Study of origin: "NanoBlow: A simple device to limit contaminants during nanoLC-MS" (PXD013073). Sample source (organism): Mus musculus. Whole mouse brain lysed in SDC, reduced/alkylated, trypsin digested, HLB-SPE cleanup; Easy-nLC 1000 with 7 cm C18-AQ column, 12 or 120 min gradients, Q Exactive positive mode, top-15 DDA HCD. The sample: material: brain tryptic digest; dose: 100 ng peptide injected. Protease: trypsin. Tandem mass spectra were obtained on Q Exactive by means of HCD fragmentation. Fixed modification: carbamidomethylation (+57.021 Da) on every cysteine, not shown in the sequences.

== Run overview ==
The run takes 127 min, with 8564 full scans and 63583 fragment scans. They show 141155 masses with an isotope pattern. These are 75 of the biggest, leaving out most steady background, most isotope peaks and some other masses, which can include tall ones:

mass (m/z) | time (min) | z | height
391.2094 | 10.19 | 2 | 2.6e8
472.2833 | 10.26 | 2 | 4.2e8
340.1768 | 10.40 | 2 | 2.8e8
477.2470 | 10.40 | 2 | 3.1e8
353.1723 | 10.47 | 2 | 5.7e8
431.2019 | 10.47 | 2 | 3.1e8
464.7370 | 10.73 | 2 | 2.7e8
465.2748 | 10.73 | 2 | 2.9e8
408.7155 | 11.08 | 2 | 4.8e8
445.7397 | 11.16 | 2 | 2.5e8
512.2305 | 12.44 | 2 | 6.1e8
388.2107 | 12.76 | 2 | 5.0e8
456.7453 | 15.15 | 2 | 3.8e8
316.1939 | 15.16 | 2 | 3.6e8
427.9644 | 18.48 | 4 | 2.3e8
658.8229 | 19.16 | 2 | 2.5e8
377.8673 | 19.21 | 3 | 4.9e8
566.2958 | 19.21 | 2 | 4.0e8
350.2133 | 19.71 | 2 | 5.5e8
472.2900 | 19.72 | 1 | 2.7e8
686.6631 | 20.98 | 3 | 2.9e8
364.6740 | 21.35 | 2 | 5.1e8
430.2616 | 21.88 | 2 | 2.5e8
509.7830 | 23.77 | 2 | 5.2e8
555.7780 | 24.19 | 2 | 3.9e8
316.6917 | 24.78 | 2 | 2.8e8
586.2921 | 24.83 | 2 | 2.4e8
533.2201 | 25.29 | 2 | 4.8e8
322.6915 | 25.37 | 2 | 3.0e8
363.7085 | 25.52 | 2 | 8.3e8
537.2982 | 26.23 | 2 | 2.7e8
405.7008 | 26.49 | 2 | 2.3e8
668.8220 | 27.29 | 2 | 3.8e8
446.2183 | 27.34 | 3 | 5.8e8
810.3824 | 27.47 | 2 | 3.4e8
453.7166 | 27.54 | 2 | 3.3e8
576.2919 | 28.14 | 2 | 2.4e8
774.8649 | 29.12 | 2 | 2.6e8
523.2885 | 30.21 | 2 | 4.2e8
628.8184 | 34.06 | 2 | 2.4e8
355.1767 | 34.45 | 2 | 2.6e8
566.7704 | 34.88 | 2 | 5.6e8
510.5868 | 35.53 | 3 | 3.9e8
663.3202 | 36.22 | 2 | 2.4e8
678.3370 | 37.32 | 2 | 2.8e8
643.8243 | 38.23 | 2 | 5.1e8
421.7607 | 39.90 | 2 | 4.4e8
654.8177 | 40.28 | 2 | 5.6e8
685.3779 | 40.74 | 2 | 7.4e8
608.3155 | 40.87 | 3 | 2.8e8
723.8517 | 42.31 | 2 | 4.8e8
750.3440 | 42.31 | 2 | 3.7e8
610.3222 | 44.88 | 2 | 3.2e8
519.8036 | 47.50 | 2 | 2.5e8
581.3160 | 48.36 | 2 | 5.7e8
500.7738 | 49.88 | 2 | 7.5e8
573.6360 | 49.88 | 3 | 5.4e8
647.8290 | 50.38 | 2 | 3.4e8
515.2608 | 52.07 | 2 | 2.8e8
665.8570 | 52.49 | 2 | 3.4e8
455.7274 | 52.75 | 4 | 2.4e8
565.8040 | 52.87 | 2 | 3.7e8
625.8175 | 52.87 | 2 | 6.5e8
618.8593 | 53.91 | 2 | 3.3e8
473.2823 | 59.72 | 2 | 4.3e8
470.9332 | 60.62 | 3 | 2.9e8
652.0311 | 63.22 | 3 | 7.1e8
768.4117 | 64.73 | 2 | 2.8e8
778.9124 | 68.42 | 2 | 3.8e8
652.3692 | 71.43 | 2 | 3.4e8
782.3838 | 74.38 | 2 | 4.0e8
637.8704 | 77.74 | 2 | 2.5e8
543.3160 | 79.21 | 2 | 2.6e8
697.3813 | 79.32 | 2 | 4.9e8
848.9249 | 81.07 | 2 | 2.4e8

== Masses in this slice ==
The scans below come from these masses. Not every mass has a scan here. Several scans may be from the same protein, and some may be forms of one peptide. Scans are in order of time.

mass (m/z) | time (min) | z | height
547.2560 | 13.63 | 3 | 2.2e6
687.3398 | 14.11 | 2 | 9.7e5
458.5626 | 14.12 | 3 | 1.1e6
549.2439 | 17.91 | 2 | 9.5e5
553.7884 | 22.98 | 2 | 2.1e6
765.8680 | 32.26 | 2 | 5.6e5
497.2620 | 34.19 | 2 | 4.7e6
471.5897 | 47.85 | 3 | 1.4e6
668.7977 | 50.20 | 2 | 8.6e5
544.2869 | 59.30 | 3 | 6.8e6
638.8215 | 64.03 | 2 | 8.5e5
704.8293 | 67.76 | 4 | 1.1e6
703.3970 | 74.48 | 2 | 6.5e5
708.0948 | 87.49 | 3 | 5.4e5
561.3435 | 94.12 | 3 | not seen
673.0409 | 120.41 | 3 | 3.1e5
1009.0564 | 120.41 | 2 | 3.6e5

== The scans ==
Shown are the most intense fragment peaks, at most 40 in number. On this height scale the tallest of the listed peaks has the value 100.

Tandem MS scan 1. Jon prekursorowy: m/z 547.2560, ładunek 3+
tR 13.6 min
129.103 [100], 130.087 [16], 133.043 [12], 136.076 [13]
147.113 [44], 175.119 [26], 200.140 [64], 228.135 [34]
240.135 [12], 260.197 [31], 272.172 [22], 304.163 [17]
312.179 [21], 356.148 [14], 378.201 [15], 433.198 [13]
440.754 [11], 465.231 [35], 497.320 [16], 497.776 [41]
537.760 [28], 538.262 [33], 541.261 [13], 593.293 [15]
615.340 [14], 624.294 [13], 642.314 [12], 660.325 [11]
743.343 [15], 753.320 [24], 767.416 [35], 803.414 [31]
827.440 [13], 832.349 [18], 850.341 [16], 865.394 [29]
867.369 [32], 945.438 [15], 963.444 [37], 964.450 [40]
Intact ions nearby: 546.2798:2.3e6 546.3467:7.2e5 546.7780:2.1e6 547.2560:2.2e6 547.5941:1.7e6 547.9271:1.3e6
Peptide: EKETATLNCQSSGSK
Confidence in the match: confident, 99%
Also possible: nothing close
Source protein: Cell adhesion molecule 3 (Cadm3, Q99N28)
Marked peaks: 147.113 -> y1+ +K; 378.201 -> y4+ +SGS; 465.231 -> y5+ +S; 593.293 -> y6+ +Q; 753.320 -> y7+ +C; 867.369 -> y8+ +N; 541.261 -> y10++ +TL; 660.325 -> b6+; 129.103 -> y1-H2O+; 130.087 -> y1-NH3+; 850.341 -> y8-NH3+; 963.444 -> y9-NH3+; 240.135 -> b2-H2O+; 642.314 -> b6-H2O+; 133.043 -> imm C(cam); 964.450 -> y9-NH3+ isotope

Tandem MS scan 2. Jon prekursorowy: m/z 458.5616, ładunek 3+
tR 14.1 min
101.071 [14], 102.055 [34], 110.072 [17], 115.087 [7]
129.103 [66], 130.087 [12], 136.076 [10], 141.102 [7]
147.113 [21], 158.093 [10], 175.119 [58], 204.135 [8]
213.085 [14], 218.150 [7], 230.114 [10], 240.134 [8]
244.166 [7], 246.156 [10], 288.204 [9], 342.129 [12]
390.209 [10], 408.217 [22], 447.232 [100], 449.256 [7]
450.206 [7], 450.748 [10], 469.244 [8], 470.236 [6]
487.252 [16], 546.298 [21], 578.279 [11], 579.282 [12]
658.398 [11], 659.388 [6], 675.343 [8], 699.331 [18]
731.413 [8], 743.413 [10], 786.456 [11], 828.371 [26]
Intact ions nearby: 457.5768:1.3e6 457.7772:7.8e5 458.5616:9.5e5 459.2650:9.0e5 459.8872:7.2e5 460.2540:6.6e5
Peptide: KQETPDEVGSQR
Confidence in the match: confident, 99%
Also possible: nothing close
Source protein: Protein kinase C epsilon type (Prkce, P16054)
Marked peaks: 175.119 -> y1+ +R; 390.209 -> y3+ +SQ; 447.232 -> y4+ +G; 546.298 -> y5+ +V; 675.343 -> y6+ +E; 487.252 -> b4+; 699.331 -> b6+ +PD; 828.371 -> b7+ +E; 158.093 -> y1-NH3+; 240.134 -> b2-NH3+; 469.244 -> b4-H2O+; 213.085 -> PD internal; 342.129 -> PDE internal; 101.071 -> imm Q; 102.055 -> imm E

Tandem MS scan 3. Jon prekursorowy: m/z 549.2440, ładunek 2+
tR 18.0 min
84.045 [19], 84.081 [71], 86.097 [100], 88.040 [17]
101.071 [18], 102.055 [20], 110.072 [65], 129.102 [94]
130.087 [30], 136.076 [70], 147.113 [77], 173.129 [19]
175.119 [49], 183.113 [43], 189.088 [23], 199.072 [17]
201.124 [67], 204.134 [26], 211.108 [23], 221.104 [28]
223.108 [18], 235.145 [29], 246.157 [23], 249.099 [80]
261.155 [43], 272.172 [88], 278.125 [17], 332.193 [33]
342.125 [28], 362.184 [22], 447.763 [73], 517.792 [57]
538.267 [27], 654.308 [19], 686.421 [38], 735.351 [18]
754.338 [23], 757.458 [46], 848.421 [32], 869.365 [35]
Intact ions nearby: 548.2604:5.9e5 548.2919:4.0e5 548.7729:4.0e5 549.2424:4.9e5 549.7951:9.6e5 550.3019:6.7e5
Peptide: EVDSEYEAR
Confidence in the match: confident, 99%
Also possible: nothing close
Source protein: ADP-ribosylation factor GTPase-activating protein 2 (Arfgap2, Q99K28)
Marked peaks: 175.119 -> y1+ +R; 246.157 -> y2+ +A; 538.267 -> y4+ +YE; 754.338 -> y6+ +SE; 869.365 -> y7+ +D; 211.108 -> b2-H2O+; 102.055 -> a1+; 201.124 -> a2+; 84.045 -> imm E-H2O; 88.040 -> imm D; 136.076 -> imm Y
Probable second peptide in the scan: M(ox)GHAGAIIAGGK, charge 2, m/z 549.80; its peaks: 147.113 -> y1+; 204.134 -> y2+; 261.155 -> y3+; 332.193 -> y4+; 342.125 -> b3+; 654.308 -> b7+; 686.421 -> y8+; 757.458 -> y9+

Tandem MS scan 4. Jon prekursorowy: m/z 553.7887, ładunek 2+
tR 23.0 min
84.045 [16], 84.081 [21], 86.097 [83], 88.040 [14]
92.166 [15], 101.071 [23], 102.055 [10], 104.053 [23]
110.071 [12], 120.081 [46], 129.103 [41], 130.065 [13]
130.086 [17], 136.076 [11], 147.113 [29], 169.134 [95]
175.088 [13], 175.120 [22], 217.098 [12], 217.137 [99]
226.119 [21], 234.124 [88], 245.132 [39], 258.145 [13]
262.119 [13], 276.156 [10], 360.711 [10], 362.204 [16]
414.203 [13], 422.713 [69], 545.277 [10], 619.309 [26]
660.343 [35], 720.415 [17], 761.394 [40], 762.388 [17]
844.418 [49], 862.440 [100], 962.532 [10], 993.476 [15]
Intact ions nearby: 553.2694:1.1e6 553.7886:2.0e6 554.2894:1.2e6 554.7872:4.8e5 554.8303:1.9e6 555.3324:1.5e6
Peptide: LMTTGNNTVR
Confidence in the match: confident, 99%
Also possible: nothing close
Source protein: Ubiquitin-conjugating enzyme E2 Z (Ube2z, Q3UE37)
Marked peaks: 175.120 -> y1+ +R; 660.343 -> y6+; 761.394 -> y7+ +T; 862.440 -> y8+ +T; 993.476 -> y9+ +M; 245.132 -> b2+ +LM; 844.418 -> y8-H2O+; 422.713 -> y8-H2O++; 217.137 -> a2+; 545.277 -> p-NH3++; 86.097 -> imm L/I; 104.053 -> imm M

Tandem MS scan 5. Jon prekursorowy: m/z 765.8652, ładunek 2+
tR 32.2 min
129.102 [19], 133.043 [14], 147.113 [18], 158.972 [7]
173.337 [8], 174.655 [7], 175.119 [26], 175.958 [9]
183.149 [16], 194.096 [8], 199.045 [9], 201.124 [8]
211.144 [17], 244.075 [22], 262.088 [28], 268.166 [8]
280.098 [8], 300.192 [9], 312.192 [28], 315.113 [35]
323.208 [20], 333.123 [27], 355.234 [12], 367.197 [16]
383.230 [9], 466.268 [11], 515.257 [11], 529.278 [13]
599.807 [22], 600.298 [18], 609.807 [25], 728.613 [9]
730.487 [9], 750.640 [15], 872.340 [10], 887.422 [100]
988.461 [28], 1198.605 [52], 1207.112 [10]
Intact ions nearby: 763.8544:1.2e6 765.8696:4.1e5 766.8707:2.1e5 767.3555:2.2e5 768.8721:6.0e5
Peptide: CTAPLTPSSSPEQR
Confidence in the match: fairly confident, 90%
Also possible: nothing close
Source protein: Serine/threonine-protein phosphatase 6 regulatory subunit 3 (Ppp6r3, Q922D4)
Marked peaks: 175.119 -> y1+ +R; 529.278 -> y4+ +PEQ; 887.422 -> y8+; 988.461 -> y9+ +T; 1198.605 -> y11+ +PL; 599.807 -> y11++; 262.088 -> b2+ +CT; 333.123 -> b3+ +A; 244.075 -> b2-H2O+; 315.113 -> b3-H2O+; 133.043 -> a1+; 183.149 -> PL-CO internal; 211.144 -> PL internal; 312.192 -> PLT internal; 383.230 -> TAPL internal

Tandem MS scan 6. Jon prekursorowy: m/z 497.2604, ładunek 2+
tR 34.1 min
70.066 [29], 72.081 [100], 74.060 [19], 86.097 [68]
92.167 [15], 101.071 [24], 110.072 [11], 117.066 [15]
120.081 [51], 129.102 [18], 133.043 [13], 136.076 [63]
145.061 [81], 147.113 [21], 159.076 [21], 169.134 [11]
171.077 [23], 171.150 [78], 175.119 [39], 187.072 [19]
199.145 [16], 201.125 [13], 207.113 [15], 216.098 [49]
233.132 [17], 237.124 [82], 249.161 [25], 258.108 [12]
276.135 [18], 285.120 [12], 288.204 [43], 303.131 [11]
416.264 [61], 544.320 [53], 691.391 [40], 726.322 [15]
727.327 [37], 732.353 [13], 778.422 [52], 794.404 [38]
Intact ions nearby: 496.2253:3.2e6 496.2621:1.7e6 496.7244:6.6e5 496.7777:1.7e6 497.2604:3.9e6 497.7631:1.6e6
Peptide: SGASFQGALR
Confidence in the match: confident, 99%
Also possible: nothing close
Source protein: Calcium-transporting ATPase (Atp2b2, S4R1C4)
Marked peaks: 175.119 -> y1+ +R; 288.204 -> y2+ +L; 416.264 -> y4+ +GA; 544.320 -> y5+ +Q; 691.391 -> y6+ +F; 778.422 -> y7+ +S; 145.061 -> b2+ +SG; 216.098 -> b3+ +A; 303.131 -> b4+ +S; 285.120 -> b4-H2O+; 117.066 -> a2+; 159.076 -> AS internal; 276.135 -> FQ internal; 86.097 -> imm L/I; 101.071 -> imm Q; 120.081 -> imm F

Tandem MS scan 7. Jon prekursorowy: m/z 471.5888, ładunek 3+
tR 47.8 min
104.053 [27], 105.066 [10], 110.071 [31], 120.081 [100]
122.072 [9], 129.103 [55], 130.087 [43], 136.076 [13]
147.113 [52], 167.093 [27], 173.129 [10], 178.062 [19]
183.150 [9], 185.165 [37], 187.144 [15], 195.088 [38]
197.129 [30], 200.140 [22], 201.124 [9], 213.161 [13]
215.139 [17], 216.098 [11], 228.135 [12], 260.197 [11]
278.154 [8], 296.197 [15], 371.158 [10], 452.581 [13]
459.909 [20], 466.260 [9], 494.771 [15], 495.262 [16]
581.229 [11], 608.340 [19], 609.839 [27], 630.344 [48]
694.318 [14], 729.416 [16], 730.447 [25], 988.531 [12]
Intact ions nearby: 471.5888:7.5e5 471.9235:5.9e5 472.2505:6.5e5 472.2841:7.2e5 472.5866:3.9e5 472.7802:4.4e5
Peptide: GHGLRPVDVGFMK
Confidence in the match: fairly confident, 85%
Also possible: anything else - doubtful, 15%
Source protein: Septin-5 (Septin5, Q9Z2Q6)
Marked peaks: 147.113 -> y1+ +K; 278.154 -> y2+ +M; 609.839 -> y11++; 452.581 -> y12+++ +H; 195.088 -> b2+ +GH; 466.260 -> b9++; 988.531 -> b10+ +G; 494.771 -> b10++; 129.103 -> y1-H2O+; 130.087 -> y1-NH3+; 167.093 -> a2+; 197.129 -> PV internal; 104.053 -> imm M; 110.071 -> imm H; 120.081 -> imm F

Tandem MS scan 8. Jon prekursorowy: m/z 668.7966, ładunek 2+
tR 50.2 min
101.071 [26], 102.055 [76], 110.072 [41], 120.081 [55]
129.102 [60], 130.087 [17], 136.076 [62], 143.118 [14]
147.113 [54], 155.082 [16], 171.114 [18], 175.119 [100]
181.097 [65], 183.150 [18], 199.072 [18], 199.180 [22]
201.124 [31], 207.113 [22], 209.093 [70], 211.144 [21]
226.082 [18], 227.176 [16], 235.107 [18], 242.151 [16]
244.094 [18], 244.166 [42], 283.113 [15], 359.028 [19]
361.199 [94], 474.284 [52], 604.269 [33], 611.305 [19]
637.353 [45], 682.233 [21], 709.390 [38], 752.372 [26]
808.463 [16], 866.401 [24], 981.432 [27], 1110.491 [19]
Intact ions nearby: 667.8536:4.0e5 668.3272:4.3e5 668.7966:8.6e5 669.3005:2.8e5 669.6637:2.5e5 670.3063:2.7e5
Peptide: EPEDNDYLWR
Confidence in the match: confident, 99%
Also possible: nothing close
Source protein: Anion exchange protein (Slc4a4, E9Q8N8)
Marked peaks: 175.119 -> y1+ +R; 361.199 -> y2+ +W; 474.284 -> y3+ +L; 637.353 -> y4+ +Y; 752.372 -> y5+ +D; 866.401 -> y6+ +N; 981.432 -> y7+ +D; 1110.491 -> y8+ +E; 604.269 -> y9++ +P; 209.093 -> b2-H2O+; 682.233 -> b6-H2O+; 102.055 -> a1+; 136.076 -> imm Y

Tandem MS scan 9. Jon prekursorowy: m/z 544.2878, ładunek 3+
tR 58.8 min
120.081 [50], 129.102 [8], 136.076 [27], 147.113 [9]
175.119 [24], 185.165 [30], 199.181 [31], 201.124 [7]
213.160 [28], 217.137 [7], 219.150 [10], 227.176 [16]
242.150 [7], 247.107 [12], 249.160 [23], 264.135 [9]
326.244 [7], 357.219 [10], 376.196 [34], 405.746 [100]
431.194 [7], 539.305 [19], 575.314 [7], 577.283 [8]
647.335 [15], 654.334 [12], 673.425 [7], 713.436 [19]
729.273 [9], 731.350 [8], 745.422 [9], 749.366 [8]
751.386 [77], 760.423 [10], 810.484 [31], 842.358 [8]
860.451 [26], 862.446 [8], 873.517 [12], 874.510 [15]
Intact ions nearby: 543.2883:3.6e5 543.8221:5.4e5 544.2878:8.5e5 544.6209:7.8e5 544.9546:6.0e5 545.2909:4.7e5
Peptide: QYVGFATLPN(deam)QVHR
Confidence in the match: fairly confident, 85%
Also possible: anything else - doubtful, 15%
Source protein: Septin-5 (Septin5, Q9Z2Q6)
Marked peaks: 175.119 -> y1+ +R; 539.305 -> y4+ +QVH; 654.334 -> y5+ +N(deam); 751.386 -> y6+ +P; 376.196 -> y6++; 431.194 -> b4-NH3+; 577.283 -> b5-H2O+; 749.366 -> b7-H2O+; 862.446 -> b8-H2O+; 264.135 -> a2+; 120.081 -> imm F; 136.076 -> imm Y

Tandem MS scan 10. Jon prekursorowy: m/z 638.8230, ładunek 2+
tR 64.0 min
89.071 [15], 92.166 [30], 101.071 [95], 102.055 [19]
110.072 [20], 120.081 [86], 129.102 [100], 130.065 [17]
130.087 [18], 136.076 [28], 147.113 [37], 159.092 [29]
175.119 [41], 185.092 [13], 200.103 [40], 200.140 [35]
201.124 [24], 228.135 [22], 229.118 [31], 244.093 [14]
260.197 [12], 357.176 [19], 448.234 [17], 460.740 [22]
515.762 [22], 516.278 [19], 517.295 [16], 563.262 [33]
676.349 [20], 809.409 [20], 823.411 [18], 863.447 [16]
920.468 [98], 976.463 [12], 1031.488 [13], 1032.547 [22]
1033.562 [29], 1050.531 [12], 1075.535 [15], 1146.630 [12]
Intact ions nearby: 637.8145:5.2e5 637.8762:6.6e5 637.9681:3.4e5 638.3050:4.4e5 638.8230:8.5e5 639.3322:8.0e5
Peptide: LDQPFIDCIR
Confidence in the match: confident, 99%
Also possible: nothing close
Source protein: Prolyl endopeptidase-like (Prepl, Q8C167)
Marked peaks: 175.119 -> y1+ +R; 448.234 -> y3+ +CI; 563.262 -> y4+ +D; 676.349 -> y5+ +I; 823.411 -> y6+ +F; 920.468 -> y7+ +P; 460.740 -> y7++; 229.118 -> b2+ +LD; 357.176 -> b3+ +Q; 515.762 -> y8-H2O++; 201.124 -> a2+; 101.071 -> imm Q; 120.081 -> imm F

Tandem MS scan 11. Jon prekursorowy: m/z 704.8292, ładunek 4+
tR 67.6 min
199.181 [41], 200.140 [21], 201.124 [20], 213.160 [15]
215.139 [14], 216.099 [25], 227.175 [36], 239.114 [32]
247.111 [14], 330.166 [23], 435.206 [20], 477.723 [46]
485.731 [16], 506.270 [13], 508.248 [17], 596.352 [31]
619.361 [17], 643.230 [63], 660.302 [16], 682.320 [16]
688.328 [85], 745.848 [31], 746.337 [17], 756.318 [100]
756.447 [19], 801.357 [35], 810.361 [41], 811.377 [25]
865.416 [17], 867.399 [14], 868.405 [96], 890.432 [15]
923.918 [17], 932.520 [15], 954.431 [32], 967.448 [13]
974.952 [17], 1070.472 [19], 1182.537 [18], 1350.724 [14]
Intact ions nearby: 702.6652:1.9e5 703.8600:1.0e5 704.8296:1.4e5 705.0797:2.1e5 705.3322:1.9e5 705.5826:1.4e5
Peptide: THSDSDILTNIEDPSSHVPEFSSSSK
Confidence in the match: fairly confident, 90%
Also possible: nothing close
Source protein: Fibrinogen alpha chain (Fga, E9PV24)
Marked peaks: 868.405 -> y8+; 688.328 -> y13++; 745.848 -> y14++ +D; 810.361 -> y15++ +E; 923.918 -> y17++ +NI; 239.114 -> b2+ +TH; 643.230 -> b6+; 756.318 -> b7+ +I; 435.206 -> b8++ +L; 485.731 -> b9++ +T; 974.952 -> b18++; 801.357 -> y15-H2O++; 199.181 -> IL-CO internal; 215.139 -> LT internal; 216.099 -> TN internal; 227.175 -> IL internal; 508.248 -> PSSHV internal

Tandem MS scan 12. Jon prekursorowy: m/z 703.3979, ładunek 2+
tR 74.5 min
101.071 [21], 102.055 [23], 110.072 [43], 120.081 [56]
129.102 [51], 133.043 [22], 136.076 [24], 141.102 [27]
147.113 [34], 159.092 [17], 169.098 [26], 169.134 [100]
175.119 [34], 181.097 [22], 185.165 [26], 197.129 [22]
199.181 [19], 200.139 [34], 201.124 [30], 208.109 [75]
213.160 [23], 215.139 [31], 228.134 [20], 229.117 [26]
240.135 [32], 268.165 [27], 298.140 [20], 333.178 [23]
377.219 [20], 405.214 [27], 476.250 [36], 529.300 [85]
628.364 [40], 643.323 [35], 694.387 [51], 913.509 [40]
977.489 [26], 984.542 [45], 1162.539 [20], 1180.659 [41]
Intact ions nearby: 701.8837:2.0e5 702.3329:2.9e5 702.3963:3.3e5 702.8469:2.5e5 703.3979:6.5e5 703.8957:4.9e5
Peptide: QPPVAWVVPVADK
Confidence in the match: confident, 99%
Also possible: nothing close
Source protein: Epidermal growth factor receptor substrate 15-like 1 (Eps15l1, Q60902)
Marked peaks: 147.113 -> y1+ +K; 333.178 -> y3+ +AD; 529.300 -> y5+ +PV; 628.364 -> y6+ +V; 913.509 -> y8+ +WV; 984.542 -> y9+ +A; 1180.659 -> y11+ +PV; 129.102 -> y1-H2O+; 208.109 -> b2-H2O+; 405.214 -> b4-NH3+; 476.250 -> b5-NH3+; 101.071 -> a1+; 694.387 -> p-H2O++; 268.165 -> PVA internal; 159.092 -> imm W

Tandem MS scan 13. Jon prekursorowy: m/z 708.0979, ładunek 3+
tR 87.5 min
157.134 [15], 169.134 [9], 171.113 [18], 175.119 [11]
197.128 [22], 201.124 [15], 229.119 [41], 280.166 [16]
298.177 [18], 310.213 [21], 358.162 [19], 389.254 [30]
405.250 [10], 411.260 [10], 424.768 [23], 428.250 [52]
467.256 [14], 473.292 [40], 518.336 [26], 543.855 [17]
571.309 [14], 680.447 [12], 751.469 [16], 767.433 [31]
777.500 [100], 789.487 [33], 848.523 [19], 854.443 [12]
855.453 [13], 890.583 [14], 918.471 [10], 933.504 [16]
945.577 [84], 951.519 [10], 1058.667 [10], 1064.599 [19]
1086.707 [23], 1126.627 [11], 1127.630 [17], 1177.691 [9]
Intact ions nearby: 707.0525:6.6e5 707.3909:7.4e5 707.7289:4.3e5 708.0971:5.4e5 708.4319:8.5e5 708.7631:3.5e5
Peptide: ALEKEPVPSILPPPLIPPSK
Confidence in the match: fairly confident, 90%
Also possible: nothing close
Source protein: Epidermal growth factor receptor substrate 15-like 1 (Eps15l1, Q60902)
Marked peaks: 428.250 -> y4+; 751.469 -> y7+ +PLI; 848.523 -> y8+ +P; 424.768 -> y8++; 945.577 -> y9+ +P; 473.292 -> y9++; 1058.667 -> y10+ +L; 571.309 -> b5+; 767.433 -> b7+ +PV; 951.519 -> b9+ +PS; 1064.599 -> b10+ +I; 1177.691 -> b11+ +L; 933.504 -> b9-H2O+; 467.256 -> b9-H2O++; 157.134 -> a2+; 169.134 -> PV-CO internal; 197.128 -> PV internal; 201.124 -> SI internal; 280.166 -> PSI-H2O internal; 298.177 -> PSI internal; 405.250 -> LPPP internal; 411.260 -> PSIL internal; 518.336 -> PPPLI internal

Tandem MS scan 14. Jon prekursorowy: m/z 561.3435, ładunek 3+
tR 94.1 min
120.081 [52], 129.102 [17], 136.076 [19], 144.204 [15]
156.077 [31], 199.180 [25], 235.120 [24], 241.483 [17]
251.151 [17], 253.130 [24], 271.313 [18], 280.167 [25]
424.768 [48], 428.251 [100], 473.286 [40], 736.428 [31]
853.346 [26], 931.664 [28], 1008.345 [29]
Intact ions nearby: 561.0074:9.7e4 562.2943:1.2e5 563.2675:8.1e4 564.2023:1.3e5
Peptide: EPVPSILPPPLIPPSK at M+1
Confidence in the match: tentative, 60%
Also possible: anything else - tentative, 40%
Source protein: Epidermal growth factor receptor substrate 15-like 1 (Eps15l1, Q60902), if the peptide is right
Marked peaks: 428.251 -> y4+; 424.768 -> y8++; 473.286 -> y9++ +P; 736.428 -> b7+; 129.102 -> y1-H2O+

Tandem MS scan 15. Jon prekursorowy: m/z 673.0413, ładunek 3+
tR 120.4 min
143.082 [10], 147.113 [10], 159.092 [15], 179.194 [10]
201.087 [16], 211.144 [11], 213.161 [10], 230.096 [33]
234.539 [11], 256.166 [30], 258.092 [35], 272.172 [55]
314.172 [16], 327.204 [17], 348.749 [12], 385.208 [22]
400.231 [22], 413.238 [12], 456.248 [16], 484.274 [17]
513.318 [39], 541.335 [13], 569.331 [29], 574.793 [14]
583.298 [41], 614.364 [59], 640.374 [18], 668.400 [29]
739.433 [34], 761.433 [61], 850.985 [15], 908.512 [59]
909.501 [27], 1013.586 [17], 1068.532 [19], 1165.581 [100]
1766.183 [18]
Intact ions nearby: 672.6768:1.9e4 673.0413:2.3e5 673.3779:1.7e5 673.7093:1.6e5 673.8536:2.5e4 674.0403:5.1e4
Peptide: AALAELVALPCFFTLQPR
Confidence in the match: confident, 99%
Also possible: nothing close
Source protein: Neurocan core protein (Ncan, P55066)
Marked peaks: 272.172 -> y2+ +PR; 400.231 -> y3+ +Q; 513.318 -> y4+ +L; 614.364 -> y5+ +T; 761.433 -> y6+ +F; 1068.532 -> y8+ +CF; 1165.581 -> y9+ +P; 583.298 -> y9++; 143.082 -> b2+ +AA; 256.166 -> b3+ +L; 327.204 -> b4+ +A; 456.248 -> b5+ +E; 569.331 -> b6+ +L; 668.400 -> b7+ +V; 739.433 -> b8+ +A; 541.335 -> a6+; 201.087 -> AE internal; 211.144 -> LP internal; 213.161 -> LV internal; 230.096 -> PC-CO internal; 258.092 -> PC internal; 314.172 -> LAE internal; 385.208 -> ALAE internal; 413.238 -> AELV internal

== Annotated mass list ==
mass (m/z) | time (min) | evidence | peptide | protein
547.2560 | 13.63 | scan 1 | EKETATLNCQSSGSK | Cadm3
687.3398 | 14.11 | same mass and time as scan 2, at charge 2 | KQETPDEVGSQR | Prkce
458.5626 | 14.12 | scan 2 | KQETPDEVGSQR | Prkce
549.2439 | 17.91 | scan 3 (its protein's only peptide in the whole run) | EVDSEYEAR | Arfgap2 (rests on one peptide)
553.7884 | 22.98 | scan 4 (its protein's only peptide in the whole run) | LMTTGNNTVR | Ube2z (rests on one peptide)
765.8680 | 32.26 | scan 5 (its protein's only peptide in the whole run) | CTAPLTPSSSPEQR | Ppp6r3 (rests on one peptide)
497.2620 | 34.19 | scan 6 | SGASFQGALR | Atp2b2
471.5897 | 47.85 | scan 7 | GHGLRPVDVGFMK | Septin5
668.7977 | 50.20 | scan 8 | EPEDNDYLWR | Slc4a4
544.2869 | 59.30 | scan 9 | QYVGFATLPN(deam)QVHR | Septin5
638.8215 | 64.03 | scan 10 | LDQPFIDCIR | Prepl
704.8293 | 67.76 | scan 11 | THSDSDILTNIEDPSSHVPEFSSSSK | Fga
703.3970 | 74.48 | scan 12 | QPPVAWVVPVADK | Eps15l1
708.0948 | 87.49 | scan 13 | ALEKEPVPSILPPPLIPPSK | Eps15l1
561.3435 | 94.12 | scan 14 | EPVPSILPPPLIPPSK at M+1 (uncertain) | Eps15l1, if the peptide is right
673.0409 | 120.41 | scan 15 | AALAELVALPCFFTLQPR | Ncan
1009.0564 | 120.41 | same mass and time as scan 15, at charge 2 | AALAELVALPCFFTLQPR | Ncan

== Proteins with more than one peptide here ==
- Scans 7 and 9: 2 peptides of Septin-5 (Septin5, Q9Z2Q6). These scans cover residues 23-36 and 164-176 of its 369 residues.
- Scans 12 and 13: 2 peptides of Epidermal growth factor receptor substrate 15-like 1 (Eps15l1, Q60902). These scans cover residues 194-213 and 262-274 of its 907 residues. Scan 14 may belong here too.